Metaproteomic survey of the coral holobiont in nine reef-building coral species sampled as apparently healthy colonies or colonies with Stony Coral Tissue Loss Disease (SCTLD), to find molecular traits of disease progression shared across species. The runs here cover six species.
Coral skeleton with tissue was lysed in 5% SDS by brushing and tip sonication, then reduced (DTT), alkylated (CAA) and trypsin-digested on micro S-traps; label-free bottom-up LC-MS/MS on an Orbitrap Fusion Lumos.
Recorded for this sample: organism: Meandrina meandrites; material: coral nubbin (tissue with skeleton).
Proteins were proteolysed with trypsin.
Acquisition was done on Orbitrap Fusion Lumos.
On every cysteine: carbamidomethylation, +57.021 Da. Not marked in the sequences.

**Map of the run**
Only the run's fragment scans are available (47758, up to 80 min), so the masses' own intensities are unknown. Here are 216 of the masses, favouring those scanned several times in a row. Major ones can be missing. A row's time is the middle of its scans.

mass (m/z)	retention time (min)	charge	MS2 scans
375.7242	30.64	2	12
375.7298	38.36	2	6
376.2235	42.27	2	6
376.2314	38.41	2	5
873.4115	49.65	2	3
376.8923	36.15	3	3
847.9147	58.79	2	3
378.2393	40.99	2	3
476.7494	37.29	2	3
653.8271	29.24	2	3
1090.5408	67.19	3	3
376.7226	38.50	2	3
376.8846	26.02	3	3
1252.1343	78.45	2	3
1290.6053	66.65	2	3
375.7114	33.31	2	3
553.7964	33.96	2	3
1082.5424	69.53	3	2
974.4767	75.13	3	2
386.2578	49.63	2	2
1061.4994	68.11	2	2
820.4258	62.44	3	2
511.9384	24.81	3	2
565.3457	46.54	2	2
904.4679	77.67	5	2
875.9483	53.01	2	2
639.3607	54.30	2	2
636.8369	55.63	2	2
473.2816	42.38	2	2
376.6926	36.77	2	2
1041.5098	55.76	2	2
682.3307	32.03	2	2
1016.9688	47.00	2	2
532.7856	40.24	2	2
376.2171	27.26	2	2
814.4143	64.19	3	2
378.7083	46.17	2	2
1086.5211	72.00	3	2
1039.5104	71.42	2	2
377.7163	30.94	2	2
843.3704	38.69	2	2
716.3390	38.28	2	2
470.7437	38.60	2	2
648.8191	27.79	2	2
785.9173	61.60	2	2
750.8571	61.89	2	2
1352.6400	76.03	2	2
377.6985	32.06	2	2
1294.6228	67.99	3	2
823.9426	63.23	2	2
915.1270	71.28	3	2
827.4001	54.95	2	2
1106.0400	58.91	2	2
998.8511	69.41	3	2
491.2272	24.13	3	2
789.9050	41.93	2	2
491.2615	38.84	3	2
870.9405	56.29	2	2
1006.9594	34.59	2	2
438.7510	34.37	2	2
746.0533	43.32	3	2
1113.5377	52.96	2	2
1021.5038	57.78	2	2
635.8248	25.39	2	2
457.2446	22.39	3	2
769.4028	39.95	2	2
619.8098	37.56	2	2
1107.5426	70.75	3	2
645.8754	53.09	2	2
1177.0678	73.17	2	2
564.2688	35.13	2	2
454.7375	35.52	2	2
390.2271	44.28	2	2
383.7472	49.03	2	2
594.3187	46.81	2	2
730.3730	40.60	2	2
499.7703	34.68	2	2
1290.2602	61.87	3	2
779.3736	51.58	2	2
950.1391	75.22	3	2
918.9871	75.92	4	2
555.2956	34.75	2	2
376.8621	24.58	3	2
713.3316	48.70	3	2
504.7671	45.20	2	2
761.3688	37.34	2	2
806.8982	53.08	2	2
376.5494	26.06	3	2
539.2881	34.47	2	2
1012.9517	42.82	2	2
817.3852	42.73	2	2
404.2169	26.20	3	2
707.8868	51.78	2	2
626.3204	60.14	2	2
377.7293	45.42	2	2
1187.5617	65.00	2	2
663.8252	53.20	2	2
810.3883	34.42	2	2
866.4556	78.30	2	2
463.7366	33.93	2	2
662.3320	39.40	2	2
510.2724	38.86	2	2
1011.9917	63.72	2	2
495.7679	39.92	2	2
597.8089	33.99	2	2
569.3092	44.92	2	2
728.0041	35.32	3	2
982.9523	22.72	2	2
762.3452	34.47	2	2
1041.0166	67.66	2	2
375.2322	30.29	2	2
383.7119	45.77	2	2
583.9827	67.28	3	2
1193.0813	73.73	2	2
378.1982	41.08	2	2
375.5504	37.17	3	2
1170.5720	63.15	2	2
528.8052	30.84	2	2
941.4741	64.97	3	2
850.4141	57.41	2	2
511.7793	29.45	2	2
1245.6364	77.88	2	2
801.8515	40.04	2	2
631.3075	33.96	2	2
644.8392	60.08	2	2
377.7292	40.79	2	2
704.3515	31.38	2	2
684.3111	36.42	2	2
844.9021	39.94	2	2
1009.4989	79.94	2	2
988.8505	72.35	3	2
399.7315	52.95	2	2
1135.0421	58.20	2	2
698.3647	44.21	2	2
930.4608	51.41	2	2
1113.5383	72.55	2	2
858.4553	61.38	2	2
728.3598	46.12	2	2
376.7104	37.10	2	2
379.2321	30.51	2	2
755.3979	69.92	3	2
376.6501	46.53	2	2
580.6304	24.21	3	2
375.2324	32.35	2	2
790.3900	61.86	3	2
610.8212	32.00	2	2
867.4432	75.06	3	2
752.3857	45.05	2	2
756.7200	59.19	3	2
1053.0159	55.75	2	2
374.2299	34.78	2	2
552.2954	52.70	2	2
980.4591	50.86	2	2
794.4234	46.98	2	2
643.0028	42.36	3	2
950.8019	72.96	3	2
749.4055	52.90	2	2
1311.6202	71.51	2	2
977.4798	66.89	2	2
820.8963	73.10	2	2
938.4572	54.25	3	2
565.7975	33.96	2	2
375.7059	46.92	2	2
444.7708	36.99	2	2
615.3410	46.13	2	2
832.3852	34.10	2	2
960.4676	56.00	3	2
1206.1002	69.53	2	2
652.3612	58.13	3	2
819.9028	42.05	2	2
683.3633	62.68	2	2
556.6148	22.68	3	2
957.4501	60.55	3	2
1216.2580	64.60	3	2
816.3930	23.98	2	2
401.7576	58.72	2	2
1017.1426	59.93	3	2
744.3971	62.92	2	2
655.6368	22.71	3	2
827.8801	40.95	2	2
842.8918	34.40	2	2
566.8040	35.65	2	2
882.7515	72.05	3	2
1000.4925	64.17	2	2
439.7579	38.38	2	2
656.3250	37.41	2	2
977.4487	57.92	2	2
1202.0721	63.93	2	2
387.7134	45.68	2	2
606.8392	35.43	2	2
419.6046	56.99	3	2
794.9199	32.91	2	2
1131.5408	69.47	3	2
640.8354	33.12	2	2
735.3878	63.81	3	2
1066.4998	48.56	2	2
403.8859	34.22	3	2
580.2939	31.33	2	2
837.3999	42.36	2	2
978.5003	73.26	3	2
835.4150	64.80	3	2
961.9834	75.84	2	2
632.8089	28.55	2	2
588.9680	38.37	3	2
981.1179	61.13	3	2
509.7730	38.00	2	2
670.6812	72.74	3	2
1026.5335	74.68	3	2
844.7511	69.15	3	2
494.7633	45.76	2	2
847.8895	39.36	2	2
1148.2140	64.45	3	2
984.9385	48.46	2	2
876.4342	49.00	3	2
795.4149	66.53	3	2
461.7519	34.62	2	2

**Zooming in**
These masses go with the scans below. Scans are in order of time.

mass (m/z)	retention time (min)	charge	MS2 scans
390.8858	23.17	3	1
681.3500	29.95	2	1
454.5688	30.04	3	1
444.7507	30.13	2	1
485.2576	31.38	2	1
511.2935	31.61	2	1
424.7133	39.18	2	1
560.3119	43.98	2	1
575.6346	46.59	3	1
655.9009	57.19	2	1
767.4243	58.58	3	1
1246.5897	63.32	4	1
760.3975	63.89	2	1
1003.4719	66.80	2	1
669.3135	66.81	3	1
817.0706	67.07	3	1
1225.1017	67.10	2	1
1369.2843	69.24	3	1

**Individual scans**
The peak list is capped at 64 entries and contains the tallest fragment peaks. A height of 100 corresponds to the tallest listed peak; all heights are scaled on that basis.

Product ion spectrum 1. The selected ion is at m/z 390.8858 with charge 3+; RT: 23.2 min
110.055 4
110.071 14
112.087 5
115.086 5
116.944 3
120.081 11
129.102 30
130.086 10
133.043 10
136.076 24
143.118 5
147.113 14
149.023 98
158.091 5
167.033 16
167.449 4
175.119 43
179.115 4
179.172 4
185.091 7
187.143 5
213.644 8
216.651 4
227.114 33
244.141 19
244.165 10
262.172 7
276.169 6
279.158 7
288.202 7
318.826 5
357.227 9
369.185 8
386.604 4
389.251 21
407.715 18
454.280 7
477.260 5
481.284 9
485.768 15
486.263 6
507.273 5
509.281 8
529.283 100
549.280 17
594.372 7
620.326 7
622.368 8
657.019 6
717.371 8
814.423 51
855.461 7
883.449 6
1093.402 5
Peptide candidates:
#1 RLSPPACTLR - high, 98%
Ion assignments:
y1	175.119
y2	288.202
y3	389.251
y4	549.280
y5	620.326
y6	717.371
y7	814.423
y7++	407.715
b3	357.227
b3++	179.115
b4	454.280
b5++	276.169
b6	622.368
b8	883.449
y1-NH3	158.091
a6	594.372
imm(R-NH3)	112.087
imm(C(cam))	133.043

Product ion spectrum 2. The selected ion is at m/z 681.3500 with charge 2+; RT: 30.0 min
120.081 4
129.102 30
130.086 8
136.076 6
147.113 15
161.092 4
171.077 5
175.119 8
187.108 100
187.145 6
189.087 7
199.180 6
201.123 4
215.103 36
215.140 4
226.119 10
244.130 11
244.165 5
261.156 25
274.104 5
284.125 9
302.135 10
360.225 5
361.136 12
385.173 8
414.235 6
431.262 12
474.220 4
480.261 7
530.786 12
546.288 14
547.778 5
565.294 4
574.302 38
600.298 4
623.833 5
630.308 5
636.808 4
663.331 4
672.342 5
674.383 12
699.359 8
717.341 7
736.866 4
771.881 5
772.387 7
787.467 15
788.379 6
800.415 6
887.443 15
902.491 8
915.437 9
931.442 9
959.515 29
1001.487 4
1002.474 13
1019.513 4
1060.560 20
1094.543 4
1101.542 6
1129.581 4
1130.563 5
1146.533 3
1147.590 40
Peptide candidates:
#1 DVSTGDLKDAVNK - high, 99%
Ion assignments:
y1	147.113
y2	261.156
y3	360.225
y4	431.262
y5	546.288
y6	674.383
y7	787.467
y8	902.491
y9	959.515
y9++	480.261
y10	1060.560
y10++	530.786
y11	1147.590
y11++	574.302
y12++	623.833
b2	215.103
b3	302.135
b9	931.442
b10	1002.474
b11	1101.542
y1-H2O	129.102
y1-NH3	130.086
y2-NH3	244.130
y4-NH3	414.235
y11-H2O	1129.581
y11-NH3	1130.563
y11-H2O++	565.294
b3-H2O	284.125
b4-H2O	385.173
a2	187.108
precursor-H2O++	672.342
internal-ST-CO	161.092
internal-ST-H2O	171.077
internal-ST	189.087
internal-TGD	274.104
internal-STGD	361.136

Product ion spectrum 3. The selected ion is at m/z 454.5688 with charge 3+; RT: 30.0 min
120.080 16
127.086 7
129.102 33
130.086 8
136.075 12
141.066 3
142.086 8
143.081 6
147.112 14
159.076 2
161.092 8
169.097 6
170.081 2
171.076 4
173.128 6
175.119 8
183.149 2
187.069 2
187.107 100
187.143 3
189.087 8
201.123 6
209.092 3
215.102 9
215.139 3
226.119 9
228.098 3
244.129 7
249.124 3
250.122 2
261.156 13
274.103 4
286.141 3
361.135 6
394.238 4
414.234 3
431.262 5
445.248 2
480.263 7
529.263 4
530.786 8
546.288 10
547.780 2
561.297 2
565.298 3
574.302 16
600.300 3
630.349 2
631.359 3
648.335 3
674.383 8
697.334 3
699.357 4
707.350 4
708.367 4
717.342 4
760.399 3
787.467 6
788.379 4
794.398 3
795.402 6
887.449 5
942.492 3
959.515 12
Same neutral mass as scan 2, in a different charge state and at about the same time. Shared peaks include scan 2's y4, y5, y6, y7, y9, y9++, y10++ and y11++.
Peptide candidates:
#1 DVSTGDLKDAVNK - high, 99%
Ion assignments:
y1	147.112
y2	261.156
y4	431.262
y5	546.288
y6	674.383
y7	787.467
y7++	394.238
y9	959.515
y9++	480.263
y10++	530.786
y11++	574.302
b2	215.102
y1-H2O	129.102
y1-NH3	130.086
y2-NH3	244.129
y4-NH3	414.234
y5-NH3	529.263
y9-NH3	942.492
y11-H2O++	565.298
a2	187.107
internal-TG-H2O	141.066
internal-TG	159.076
internal-ST-CO	161.092
internal-ST-H2O	171.076
internal-DA	187.069
internal-ST	189.087
internal-TGD	274.103
internal-GDL	286.141
internal-STGD	361.135

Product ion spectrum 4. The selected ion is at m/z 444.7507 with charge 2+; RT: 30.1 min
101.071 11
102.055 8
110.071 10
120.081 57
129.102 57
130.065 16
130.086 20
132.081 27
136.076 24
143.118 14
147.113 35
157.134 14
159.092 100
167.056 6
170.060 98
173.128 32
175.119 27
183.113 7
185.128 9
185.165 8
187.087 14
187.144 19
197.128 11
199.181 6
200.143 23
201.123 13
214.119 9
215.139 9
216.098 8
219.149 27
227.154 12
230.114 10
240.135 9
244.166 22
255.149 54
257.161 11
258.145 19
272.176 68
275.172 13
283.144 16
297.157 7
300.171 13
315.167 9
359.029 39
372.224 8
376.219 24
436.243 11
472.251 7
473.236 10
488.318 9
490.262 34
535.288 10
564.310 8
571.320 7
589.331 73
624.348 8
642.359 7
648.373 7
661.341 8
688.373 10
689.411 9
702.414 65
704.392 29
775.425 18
Peptide candidates:
#1 WLVNTQK - high, 98%
Ion assignments:
y1	147.113
y2	275.172
y3	376.219
y4	490.262
y5	589.331
y6	702.414
b2	300.171
y1-H2O	129.102
y1-NH3	130.086
y2-H2O	257.161
y2-NH3	258.145
y4-H2O	472.251
y4-NH3	473.236
y5-H2O	571.320
a2	272.176
internal-VNT-H2O	297.157
internal-VNT	315.167
imm(Q)	101.071
imm(W)	159.092

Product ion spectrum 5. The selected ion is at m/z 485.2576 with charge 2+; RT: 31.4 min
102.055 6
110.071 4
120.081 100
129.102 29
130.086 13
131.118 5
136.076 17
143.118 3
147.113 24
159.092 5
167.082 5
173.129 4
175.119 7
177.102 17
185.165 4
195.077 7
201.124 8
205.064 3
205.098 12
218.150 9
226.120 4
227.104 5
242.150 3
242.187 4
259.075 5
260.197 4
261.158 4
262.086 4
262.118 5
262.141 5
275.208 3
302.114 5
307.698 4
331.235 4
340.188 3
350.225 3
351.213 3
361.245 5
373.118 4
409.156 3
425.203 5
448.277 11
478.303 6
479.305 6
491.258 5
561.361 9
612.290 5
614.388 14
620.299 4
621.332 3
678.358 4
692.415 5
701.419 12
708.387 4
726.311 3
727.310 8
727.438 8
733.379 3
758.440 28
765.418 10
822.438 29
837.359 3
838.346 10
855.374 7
Peptide candidates:
#1 FGGM[+15.9949]ISTLK - high, 99%
Ion assignments:
y1	147.113
y2	260.197
y3	361.245
y4	448.277
y5	561.361
y7	765.418
y8	822.438
b2	205.098
b3	262.118
b4	409.156
y1-H2O	129.102
y1-NH3	130.086
y2-H2O	242.187
y7-CH4SO	701.419
y8-CH4SO	758.440
a2	177.102
internal-IS-CO	173.129
internal-IS	201.124
internal-GM[+15.9949]	205.064
internal-GGM[+15.9949]	262.086
imm(F)	120.081

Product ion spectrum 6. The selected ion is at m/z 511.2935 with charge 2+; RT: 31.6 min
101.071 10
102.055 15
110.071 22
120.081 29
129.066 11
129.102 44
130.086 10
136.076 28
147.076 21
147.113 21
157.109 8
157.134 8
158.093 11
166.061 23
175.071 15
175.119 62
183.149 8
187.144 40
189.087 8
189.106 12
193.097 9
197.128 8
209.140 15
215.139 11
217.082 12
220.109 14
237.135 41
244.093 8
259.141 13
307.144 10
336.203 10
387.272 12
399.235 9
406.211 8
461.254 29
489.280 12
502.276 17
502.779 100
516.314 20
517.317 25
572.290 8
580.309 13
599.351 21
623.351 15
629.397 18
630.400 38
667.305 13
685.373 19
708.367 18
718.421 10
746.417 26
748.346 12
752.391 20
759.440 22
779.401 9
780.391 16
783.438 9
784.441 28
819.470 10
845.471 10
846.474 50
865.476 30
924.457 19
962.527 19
Peptide candidates:
#1 RIESLFTR - fairly high, 95%
Ion assignments:
y1	175.119
y5	623.351
y6	752.391
y7	865.476
b3	399.235
b5	599.351
b6	746.417
y1-H2O	157.109
y1-NH3	158.093
y2-NH3	259.141
y3-NH3	406.211
a6	718.421
precursor-NH3++	502.779
imm(E)	102.055
imm(F)	120.081

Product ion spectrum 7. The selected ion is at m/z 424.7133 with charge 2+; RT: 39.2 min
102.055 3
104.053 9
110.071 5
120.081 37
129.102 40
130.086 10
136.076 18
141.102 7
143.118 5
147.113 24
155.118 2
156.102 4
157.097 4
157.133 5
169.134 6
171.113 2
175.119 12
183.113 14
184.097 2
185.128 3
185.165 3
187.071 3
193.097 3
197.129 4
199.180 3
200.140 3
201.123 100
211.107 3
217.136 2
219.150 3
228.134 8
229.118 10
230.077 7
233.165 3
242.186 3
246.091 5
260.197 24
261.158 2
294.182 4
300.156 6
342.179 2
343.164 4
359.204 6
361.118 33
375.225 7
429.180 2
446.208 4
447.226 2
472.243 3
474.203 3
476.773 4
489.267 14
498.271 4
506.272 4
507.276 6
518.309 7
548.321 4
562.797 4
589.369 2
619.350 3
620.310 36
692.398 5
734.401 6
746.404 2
Peptide candidates:
#1 DLMNDLK - fairly high, 85%
Ion assignments:
y1	147.113
y2	260.197
y3	375.225
y4	489.267
y5	620.310
b2	229.118
b4	474.203
y1-H2O	129.102
y1-NH3	130.086
y2-H2O	242.186
y4-NH3	472.243
b2-H2O	211.107
a2	201.123
a4	446.208
internal-ND	230.077
internal-MN	246.091
internal-NDL	343.164
internal-MND	361.118
imm(M)	104.053

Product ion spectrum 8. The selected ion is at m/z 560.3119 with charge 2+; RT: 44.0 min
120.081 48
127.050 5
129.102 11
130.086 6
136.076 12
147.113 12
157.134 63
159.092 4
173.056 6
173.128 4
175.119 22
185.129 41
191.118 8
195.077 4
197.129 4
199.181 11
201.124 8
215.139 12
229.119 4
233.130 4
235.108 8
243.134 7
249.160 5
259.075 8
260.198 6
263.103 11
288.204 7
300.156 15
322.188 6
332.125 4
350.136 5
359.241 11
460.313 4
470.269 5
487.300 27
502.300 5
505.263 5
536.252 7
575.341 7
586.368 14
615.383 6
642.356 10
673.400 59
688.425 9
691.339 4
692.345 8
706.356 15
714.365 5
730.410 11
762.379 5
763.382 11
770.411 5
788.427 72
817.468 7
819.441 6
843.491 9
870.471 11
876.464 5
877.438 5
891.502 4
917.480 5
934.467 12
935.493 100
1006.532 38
Peptide candidates:
#1 LDAMLTWLR at M+1 - medium, 70%
#2 IAYQVADALR - very low, 5%
The fragments do not clearly separate these candidates.
Ion assignments for the first candidate:
y1	175.119
y2	288.204
y5	688.425
b2	229.119
b3	300.156
a2	201.124
imm(W)	159.092

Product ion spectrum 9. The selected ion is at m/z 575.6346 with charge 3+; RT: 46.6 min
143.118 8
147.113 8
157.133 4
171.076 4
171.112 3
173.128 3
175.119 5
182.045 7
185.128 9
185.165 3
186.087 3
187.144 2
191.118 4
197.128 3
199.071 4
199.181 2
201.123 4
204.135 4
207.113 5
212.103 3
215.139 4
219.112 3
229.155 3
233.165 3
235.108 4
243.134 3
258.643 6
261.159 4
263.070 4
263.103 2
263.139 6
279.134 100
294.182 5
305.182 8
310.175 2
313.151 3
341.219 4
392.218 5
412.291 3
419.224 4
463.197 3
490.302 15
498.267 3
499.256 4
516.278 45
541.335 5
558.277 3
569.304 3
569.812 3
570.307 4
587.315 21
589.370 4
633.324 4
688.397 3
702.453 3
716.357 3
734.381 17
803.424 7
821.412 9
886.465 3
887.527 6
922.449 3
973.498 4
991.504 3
Peptide candidates:
#1 GLKLEFDTSFAPNTGK - high, 99%
Ion assignments:
y1	147.113
y2	204.135
y3	305.182
y4	419.224
y5	516.278
y5++	258.643
y6	587.315
y7	734.381
y8	821.412
y9	922.449
b2	171.112
b4	412.291
b5	541.335
b6	688.397
b7	803.424
b9	991.504
y5-H2O	498.267
y5-NH3	499.256
y6-H2O	569.304
b8-H2O	886.465
b9-H2O	973.498
a2	143.118
internal-PNT	313.151

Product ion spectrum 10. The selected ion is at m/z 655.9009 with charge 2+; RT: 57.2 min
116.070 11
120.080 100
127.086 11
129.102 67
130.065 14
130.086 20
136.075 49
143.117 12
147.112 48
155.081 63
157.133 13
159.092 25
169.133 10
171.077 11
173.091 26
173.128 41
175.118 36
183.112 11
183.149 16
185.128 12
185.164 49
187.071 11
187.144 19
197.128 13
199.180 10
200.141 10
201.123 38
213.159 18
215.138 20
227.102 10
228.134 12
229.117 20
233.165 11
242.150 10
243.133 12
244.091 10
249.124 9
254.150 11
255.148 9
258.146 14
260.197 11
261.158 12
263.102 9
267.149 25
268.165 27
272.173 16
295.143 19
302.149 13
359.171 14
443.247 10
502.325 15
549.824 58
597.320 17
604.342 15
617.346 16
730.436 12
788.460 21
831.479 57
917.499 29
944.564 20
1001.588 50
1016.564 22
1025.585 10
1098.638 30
Peptide candidates:
#1 LVPGITLDLIEK - high, 99%
Ion assignments:
y1	147.112
y4	502.325
y5	617.346
y6	730.436
y7	831.479
y8	944.564
y9	1001.588
y10	1098.638
y10++	549.824
b2	213.159
y1-H2O	129.102
y1-NH3	130.086
y2-H2O	258.146
a2	185.164
internal-VPG	254.150
internal-PGI	268.165
internal-ITLD	443.247
internal-PGITLD	597.320

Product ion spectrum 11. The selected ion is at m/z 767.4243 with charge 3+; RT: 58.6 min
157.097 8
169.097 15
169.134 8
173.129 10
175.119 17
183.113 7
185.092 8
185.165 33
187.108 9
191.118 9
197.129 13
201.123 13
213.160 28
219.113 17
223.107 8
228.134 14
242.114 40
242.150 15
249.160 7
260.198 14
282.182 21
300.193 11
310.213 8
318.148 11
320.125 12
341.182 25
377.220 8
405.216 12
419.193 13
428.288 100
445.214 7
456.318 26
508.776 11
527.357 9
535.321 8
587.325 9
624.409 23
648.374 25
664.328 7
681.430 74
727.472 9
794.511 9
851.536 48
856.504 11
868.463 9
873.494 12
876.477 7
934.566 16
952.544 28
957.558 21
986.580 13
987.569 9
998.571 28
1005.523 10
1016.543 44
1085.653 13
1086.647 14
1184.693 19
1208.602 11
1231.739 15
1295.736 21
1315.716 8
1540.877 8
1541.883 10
Peptide candidates:
#1 GVAVLGIALIAMGEEIGAEM[+15.9949]ALR - low, 50%
Ion assignments:
y1	175.119
b2	157.097
b3	228.134
b8	681.430
b9	794.511
b14	1295.736

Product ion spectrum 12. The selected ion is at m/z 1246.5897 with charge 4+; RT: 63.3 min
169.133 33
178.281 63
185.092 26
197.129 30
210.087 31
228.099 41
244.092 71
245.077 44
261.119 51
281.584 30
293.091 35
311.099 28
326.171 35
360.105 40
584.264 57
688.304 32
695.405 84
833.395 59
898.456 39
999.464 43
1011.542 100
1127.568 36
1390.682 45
Peptide candidates: none found

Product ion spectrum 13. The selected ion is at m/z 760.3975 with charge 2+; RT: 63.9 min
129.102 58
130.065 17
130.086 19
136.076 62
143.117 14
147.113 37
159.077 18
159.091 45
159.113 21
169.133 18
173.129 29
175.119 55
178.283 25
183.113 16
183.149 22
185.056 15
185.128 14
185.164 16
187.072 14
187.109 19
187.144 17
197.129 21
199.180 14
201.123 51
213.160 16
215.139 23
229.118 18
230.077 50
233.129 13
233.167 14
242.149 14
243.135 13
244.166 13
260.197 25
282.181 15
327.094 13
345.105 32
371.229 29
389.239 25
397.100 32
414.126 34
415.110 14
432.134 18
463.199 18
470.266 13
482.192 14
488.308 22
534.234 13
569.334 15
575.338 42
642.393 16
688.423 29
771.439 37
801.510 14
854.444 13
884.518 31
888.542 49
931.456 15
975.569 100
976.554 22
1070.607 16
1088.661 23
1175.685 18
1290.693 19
Peptide candidates:
#1 DNDSLSSLLSVELK - high, 99%
Ion assignments:
y1	147.113
y2	260.197
y3	389.239
y4	488.308
y5	575.338
y6	688.423
y7	801.510
y8	888.542
y9	975.569
y10	1088.661
y11	1175.685
y12	1290.693
b2	230.077
b3	345.105
b4	432.134
y1-H2O	129.102
y1-NH3	130.086
y3-H2O	371.229
b3-H2O	327.094
b4-H2O	414.126
b4-NH3	415.110

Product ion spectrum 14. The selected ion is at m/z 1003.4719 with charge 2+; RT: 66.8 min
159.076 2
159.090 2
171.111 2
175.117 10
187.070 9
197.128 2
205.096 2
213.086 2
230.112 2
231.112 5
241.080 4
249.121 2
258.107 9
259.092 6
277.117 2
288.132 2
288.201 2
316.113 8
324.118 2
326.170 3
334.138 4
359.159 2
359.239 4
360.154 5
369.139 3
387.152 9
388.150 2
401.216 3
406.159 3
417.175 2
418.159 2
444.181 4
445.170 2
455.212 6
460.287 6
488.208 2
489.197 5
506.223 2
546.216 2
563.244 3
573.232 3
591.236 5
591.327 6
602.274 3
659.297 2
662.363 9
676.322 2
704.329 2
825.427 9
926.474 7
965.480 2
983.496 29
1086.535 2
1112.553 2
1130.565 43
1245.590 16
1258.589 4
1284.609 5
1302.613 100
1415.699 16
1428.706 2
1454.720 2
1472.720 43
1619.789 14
Peptide candidates:
#1 AGEEFGIGDFGTYAMTALR - high, 99%
Ion assignments:
y1	175.117
y2	288.201
y3	359.239
y4	460.287
y5	591.327
y6	662.363
y7	825.427
y8	926.474
y9	983.496
y10	1130.565
y11	1245.590
y12	1302.613
y13	1415.699
y14	1472.720
y15	1619.789
b3	258.107
b4	387.152
b6	591.236
b7	704.329
y9-H2O	965.480
y10-H2O	1112.553
y12-H2O	1284.609
b4-H2O	369.139
b6-H2O	573.232
a3	230.112
a6	563.244
internal-GT	159.076
internal-GI	171.111
internal-GE	187.070
internal-FG	205.096
internal-EE-H2O	241.080
internal-EF-CO	249.121
internal-EE	259.092
internal-EF	277.117
internal-GEE	316.113
internal-EFG	334.138
internal-EEF-H2O	388.150
internal-EEF	406.159

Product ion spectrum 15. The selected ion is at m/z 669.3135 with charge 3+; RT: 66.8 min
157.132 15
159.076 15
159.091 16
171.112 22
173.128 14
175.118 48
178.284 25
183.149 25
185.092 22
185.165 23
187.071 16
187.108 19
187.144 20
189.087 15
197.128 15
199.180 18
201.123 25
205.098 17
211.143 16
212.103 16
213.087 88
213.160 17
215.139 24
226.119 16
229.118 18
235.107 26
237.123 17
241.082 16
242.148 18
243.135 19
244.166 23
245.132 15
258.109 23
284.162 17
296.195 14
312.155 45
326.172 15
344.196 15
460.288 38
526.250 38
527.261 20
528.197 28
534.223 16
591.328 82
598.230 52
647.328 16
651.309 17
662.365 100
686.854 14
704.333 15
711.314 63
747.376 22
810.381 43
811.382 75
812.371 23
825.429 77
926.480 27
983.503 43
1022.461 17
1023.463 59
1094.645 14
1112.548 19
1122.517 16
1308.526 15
The same neutral mass as scan 14, in a different charge state and at about the same time. The peaks in common include scan 14's b7, y1, y4, y5, y6, y7, y8 and y9.
Peptide candidates:
#1 AGEEFGIGDFGTYAMTALR - high, 99%
Ion assignments:
y1	175.118
y4	460.288
y5	591.328
y6	662.365
y7	825.429
y8	926.480
y9	983.503
b3	258.109
b5	534.223
b7	704.333
y10-H2O	1112.548

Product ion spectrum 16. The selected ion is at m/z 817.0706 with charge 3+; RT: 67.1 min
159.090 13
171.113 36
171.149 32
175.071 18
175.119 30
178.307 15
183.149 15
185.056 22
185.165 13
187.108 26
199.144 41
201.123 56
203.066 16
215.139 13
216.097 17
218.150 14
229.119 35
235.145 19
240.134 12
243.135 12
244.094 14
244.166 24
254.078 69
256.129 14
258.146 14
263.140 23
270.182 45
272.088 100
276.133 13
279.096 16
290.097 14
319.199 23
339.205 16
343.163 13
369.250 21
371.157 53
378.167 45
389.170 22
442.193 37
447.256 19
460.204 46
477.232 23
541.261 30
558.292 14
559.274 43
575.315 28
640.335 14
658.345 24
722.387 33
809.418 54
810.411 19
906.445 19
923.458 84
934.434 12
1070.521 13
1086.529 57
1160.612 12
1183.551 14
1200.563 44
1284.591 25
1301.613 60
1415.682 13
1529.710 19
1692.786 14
Peptide candidates:
#1 DSSVAVVVYDITNYNSFQQTAK - high, 99%
Ion assignments:
y2	218.150
y3	319.199
y4	447.256
y5	575.315
y6	722.387
y7	809.418
y8	923.458
y9	1086.529
y10	1200.563
y11	1301.613
y13	1529.710
y14	1692.786
b2	203.066
b3	290.097
b4	389.170
b5	460.204
b6	559.274
b7	658.345
y2-NH3	201.123
y5-NH3	558.292
y8-NH3	906.445
y10-NH3	1183.551
y11-NH3	1284.591
b2-H2O	185.056
b3-H2O	272.088
b4-H2O	371.157
b5-H2O	442.193
b6-H2O	541.261
b7-H2O	640.335
a2	175.071
internal-VA	171.113
internal-VV-CO	171.149
internal-SV	187.108
internal-VV	199.144
internal-IT	215.139
internal-TN	216.097
internal-DI	229.119
internal-VY-CO	235.145
internal-SVA-H2O	240.134
internal-SVA	258.146
internal-VY	263.140
internal-VAV	270.182
internal-FQ	276.133
internal-YD	279.096
internal-VAVV	369.250
internal-VYD	378.167
internal-VVYD	477.232

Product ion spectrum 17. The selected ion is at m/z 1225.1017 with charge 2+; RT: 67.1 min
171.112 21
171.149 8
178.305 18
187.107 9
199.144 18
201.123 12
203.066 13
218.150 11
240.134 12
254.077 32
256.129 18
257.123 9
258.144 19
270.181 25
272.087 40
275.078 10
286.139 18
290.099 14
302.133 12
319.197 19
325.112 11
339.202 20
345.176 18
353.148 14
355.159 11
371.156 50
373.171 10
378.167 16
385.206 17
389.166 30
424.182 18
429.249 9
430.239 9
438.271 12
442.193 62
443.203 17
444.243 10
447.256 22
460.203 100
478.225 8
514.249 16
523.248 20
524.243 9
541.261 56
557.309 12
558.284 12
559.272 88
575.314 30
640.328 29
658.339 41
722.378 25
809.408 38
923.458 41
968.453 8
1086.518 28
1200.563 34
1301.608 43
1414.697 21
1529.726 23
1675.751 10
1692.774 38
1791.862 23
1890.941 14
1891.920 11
The same neutral mass as scan 16, in a different charge state and at about the same time. Shared peaks include scan 16's y6, y7, y8, y9, y10, y11, y13 and y14.
Peptide candidates:
#1 DSSVAVVVYDITNYNSFQQTAK - high, 99%
Ion assignments:
y2	218.150
y3	319.197
y4	447.256
y5	575.314
y6	722.378
y7	809.408
y8	923.458
y9	1086.518
y10	1200.563
y11	1301.608
y12	1414.697
y13	1529.726
y14	1692.774
y15	1791.862
y16	1890.941
b2	203.066
b3	290.099
b4	389.166
b5	460.203
b6	559.272
b7	658.339
y2-NH3	201.123
y4-H2O	429.249
y5-H2O	557.309
y5-NH3	558.284
y14-NH3	1675.751
b3-H2O	272.087
b4-H2O	371.156
b5-H2O	442.193
b6-H2O	541.261
b7-H2O	640.328
internal-VA	171.112
internal-VV-CO	171.149
internal-SV	187.107
internal-VV	199.144
internal-SVA-H2O	240.134
internal-QQ	257.123
internal-SVA	258.144
internal-VAV	270.181
internal-SSVA	345.176
internal-VYD	378.167

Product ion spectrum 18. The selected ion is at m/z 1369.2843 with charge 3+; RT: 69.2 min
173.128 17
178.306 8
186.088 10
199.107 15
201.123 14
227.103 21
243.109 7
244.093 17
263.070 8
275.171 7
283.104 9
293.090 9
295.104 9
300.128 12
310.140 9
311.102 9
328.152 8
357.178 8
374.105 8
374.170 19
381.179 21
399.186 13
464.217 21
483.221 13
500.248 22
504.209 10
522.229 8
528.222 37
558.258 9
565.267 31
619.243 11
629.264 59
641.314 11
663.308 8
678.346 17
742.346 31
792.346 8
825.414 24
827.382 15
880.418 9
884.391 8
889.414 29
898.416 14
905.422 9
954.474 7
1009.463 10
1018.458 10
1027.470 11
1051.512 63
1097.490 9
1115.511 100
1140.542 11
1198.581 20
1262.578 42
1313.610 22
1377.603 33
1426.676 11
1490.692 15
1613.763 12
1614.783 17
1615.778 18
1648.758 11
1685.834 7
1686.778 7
Peptide candidates:
#1 FLFDGQRINDDQTPKDLEM[+15.9949]EDDDVIEVYQEQTGGQ at M+2 - low, 55%
Ion assignments:
y9	1009.463
b19++	1140.542
b21++	1262.578
b23++	1377.603
y2-H2O	186.088
y3-H2O	243.109
y3-NH3	244.093

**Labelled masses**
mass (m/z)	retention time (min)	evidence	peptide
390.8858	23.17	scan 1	RLSPPACTLR
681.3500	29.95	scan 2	DVSTGDLKDAVNK
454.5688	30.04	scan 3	DVSTGDLKDAVNK
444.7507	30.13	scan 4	WLVNTQK
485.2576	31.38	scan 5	FGGM[+15.9949]ISTLK
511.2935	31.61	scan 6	RIESLFTR
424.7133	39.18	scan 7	DLMNDLK
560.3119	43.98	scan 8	LDAMLTWLR at M+1 (uncertain)
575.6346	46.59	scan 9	GLKLEFDTSFAPNTGK
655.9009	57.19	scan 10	LVPGITLDLIEK
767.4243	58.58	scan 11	GVAVLGIALIAMGEEIGAEM[+15.9949]ALR (uncertain)
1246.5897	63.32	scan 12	unknown
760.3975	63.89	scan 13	DNDSLSSLLSVELK
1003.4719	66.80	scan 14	AGEEFGIGDFGTYAMTALR
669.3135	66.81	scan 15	AGEEFGIGDFGTYAMTALR
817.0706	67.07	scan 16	DSSVAVVVYDITNYNSFQQTAK
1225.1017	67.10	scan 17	DSSVAVVVYDITNYNSFQQTAK
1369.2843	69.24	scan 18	FLFDGQRINDDQTPKDLEM[+15.9949]EDDDVIEVYQEQTGGQ at M+2 (uncertain)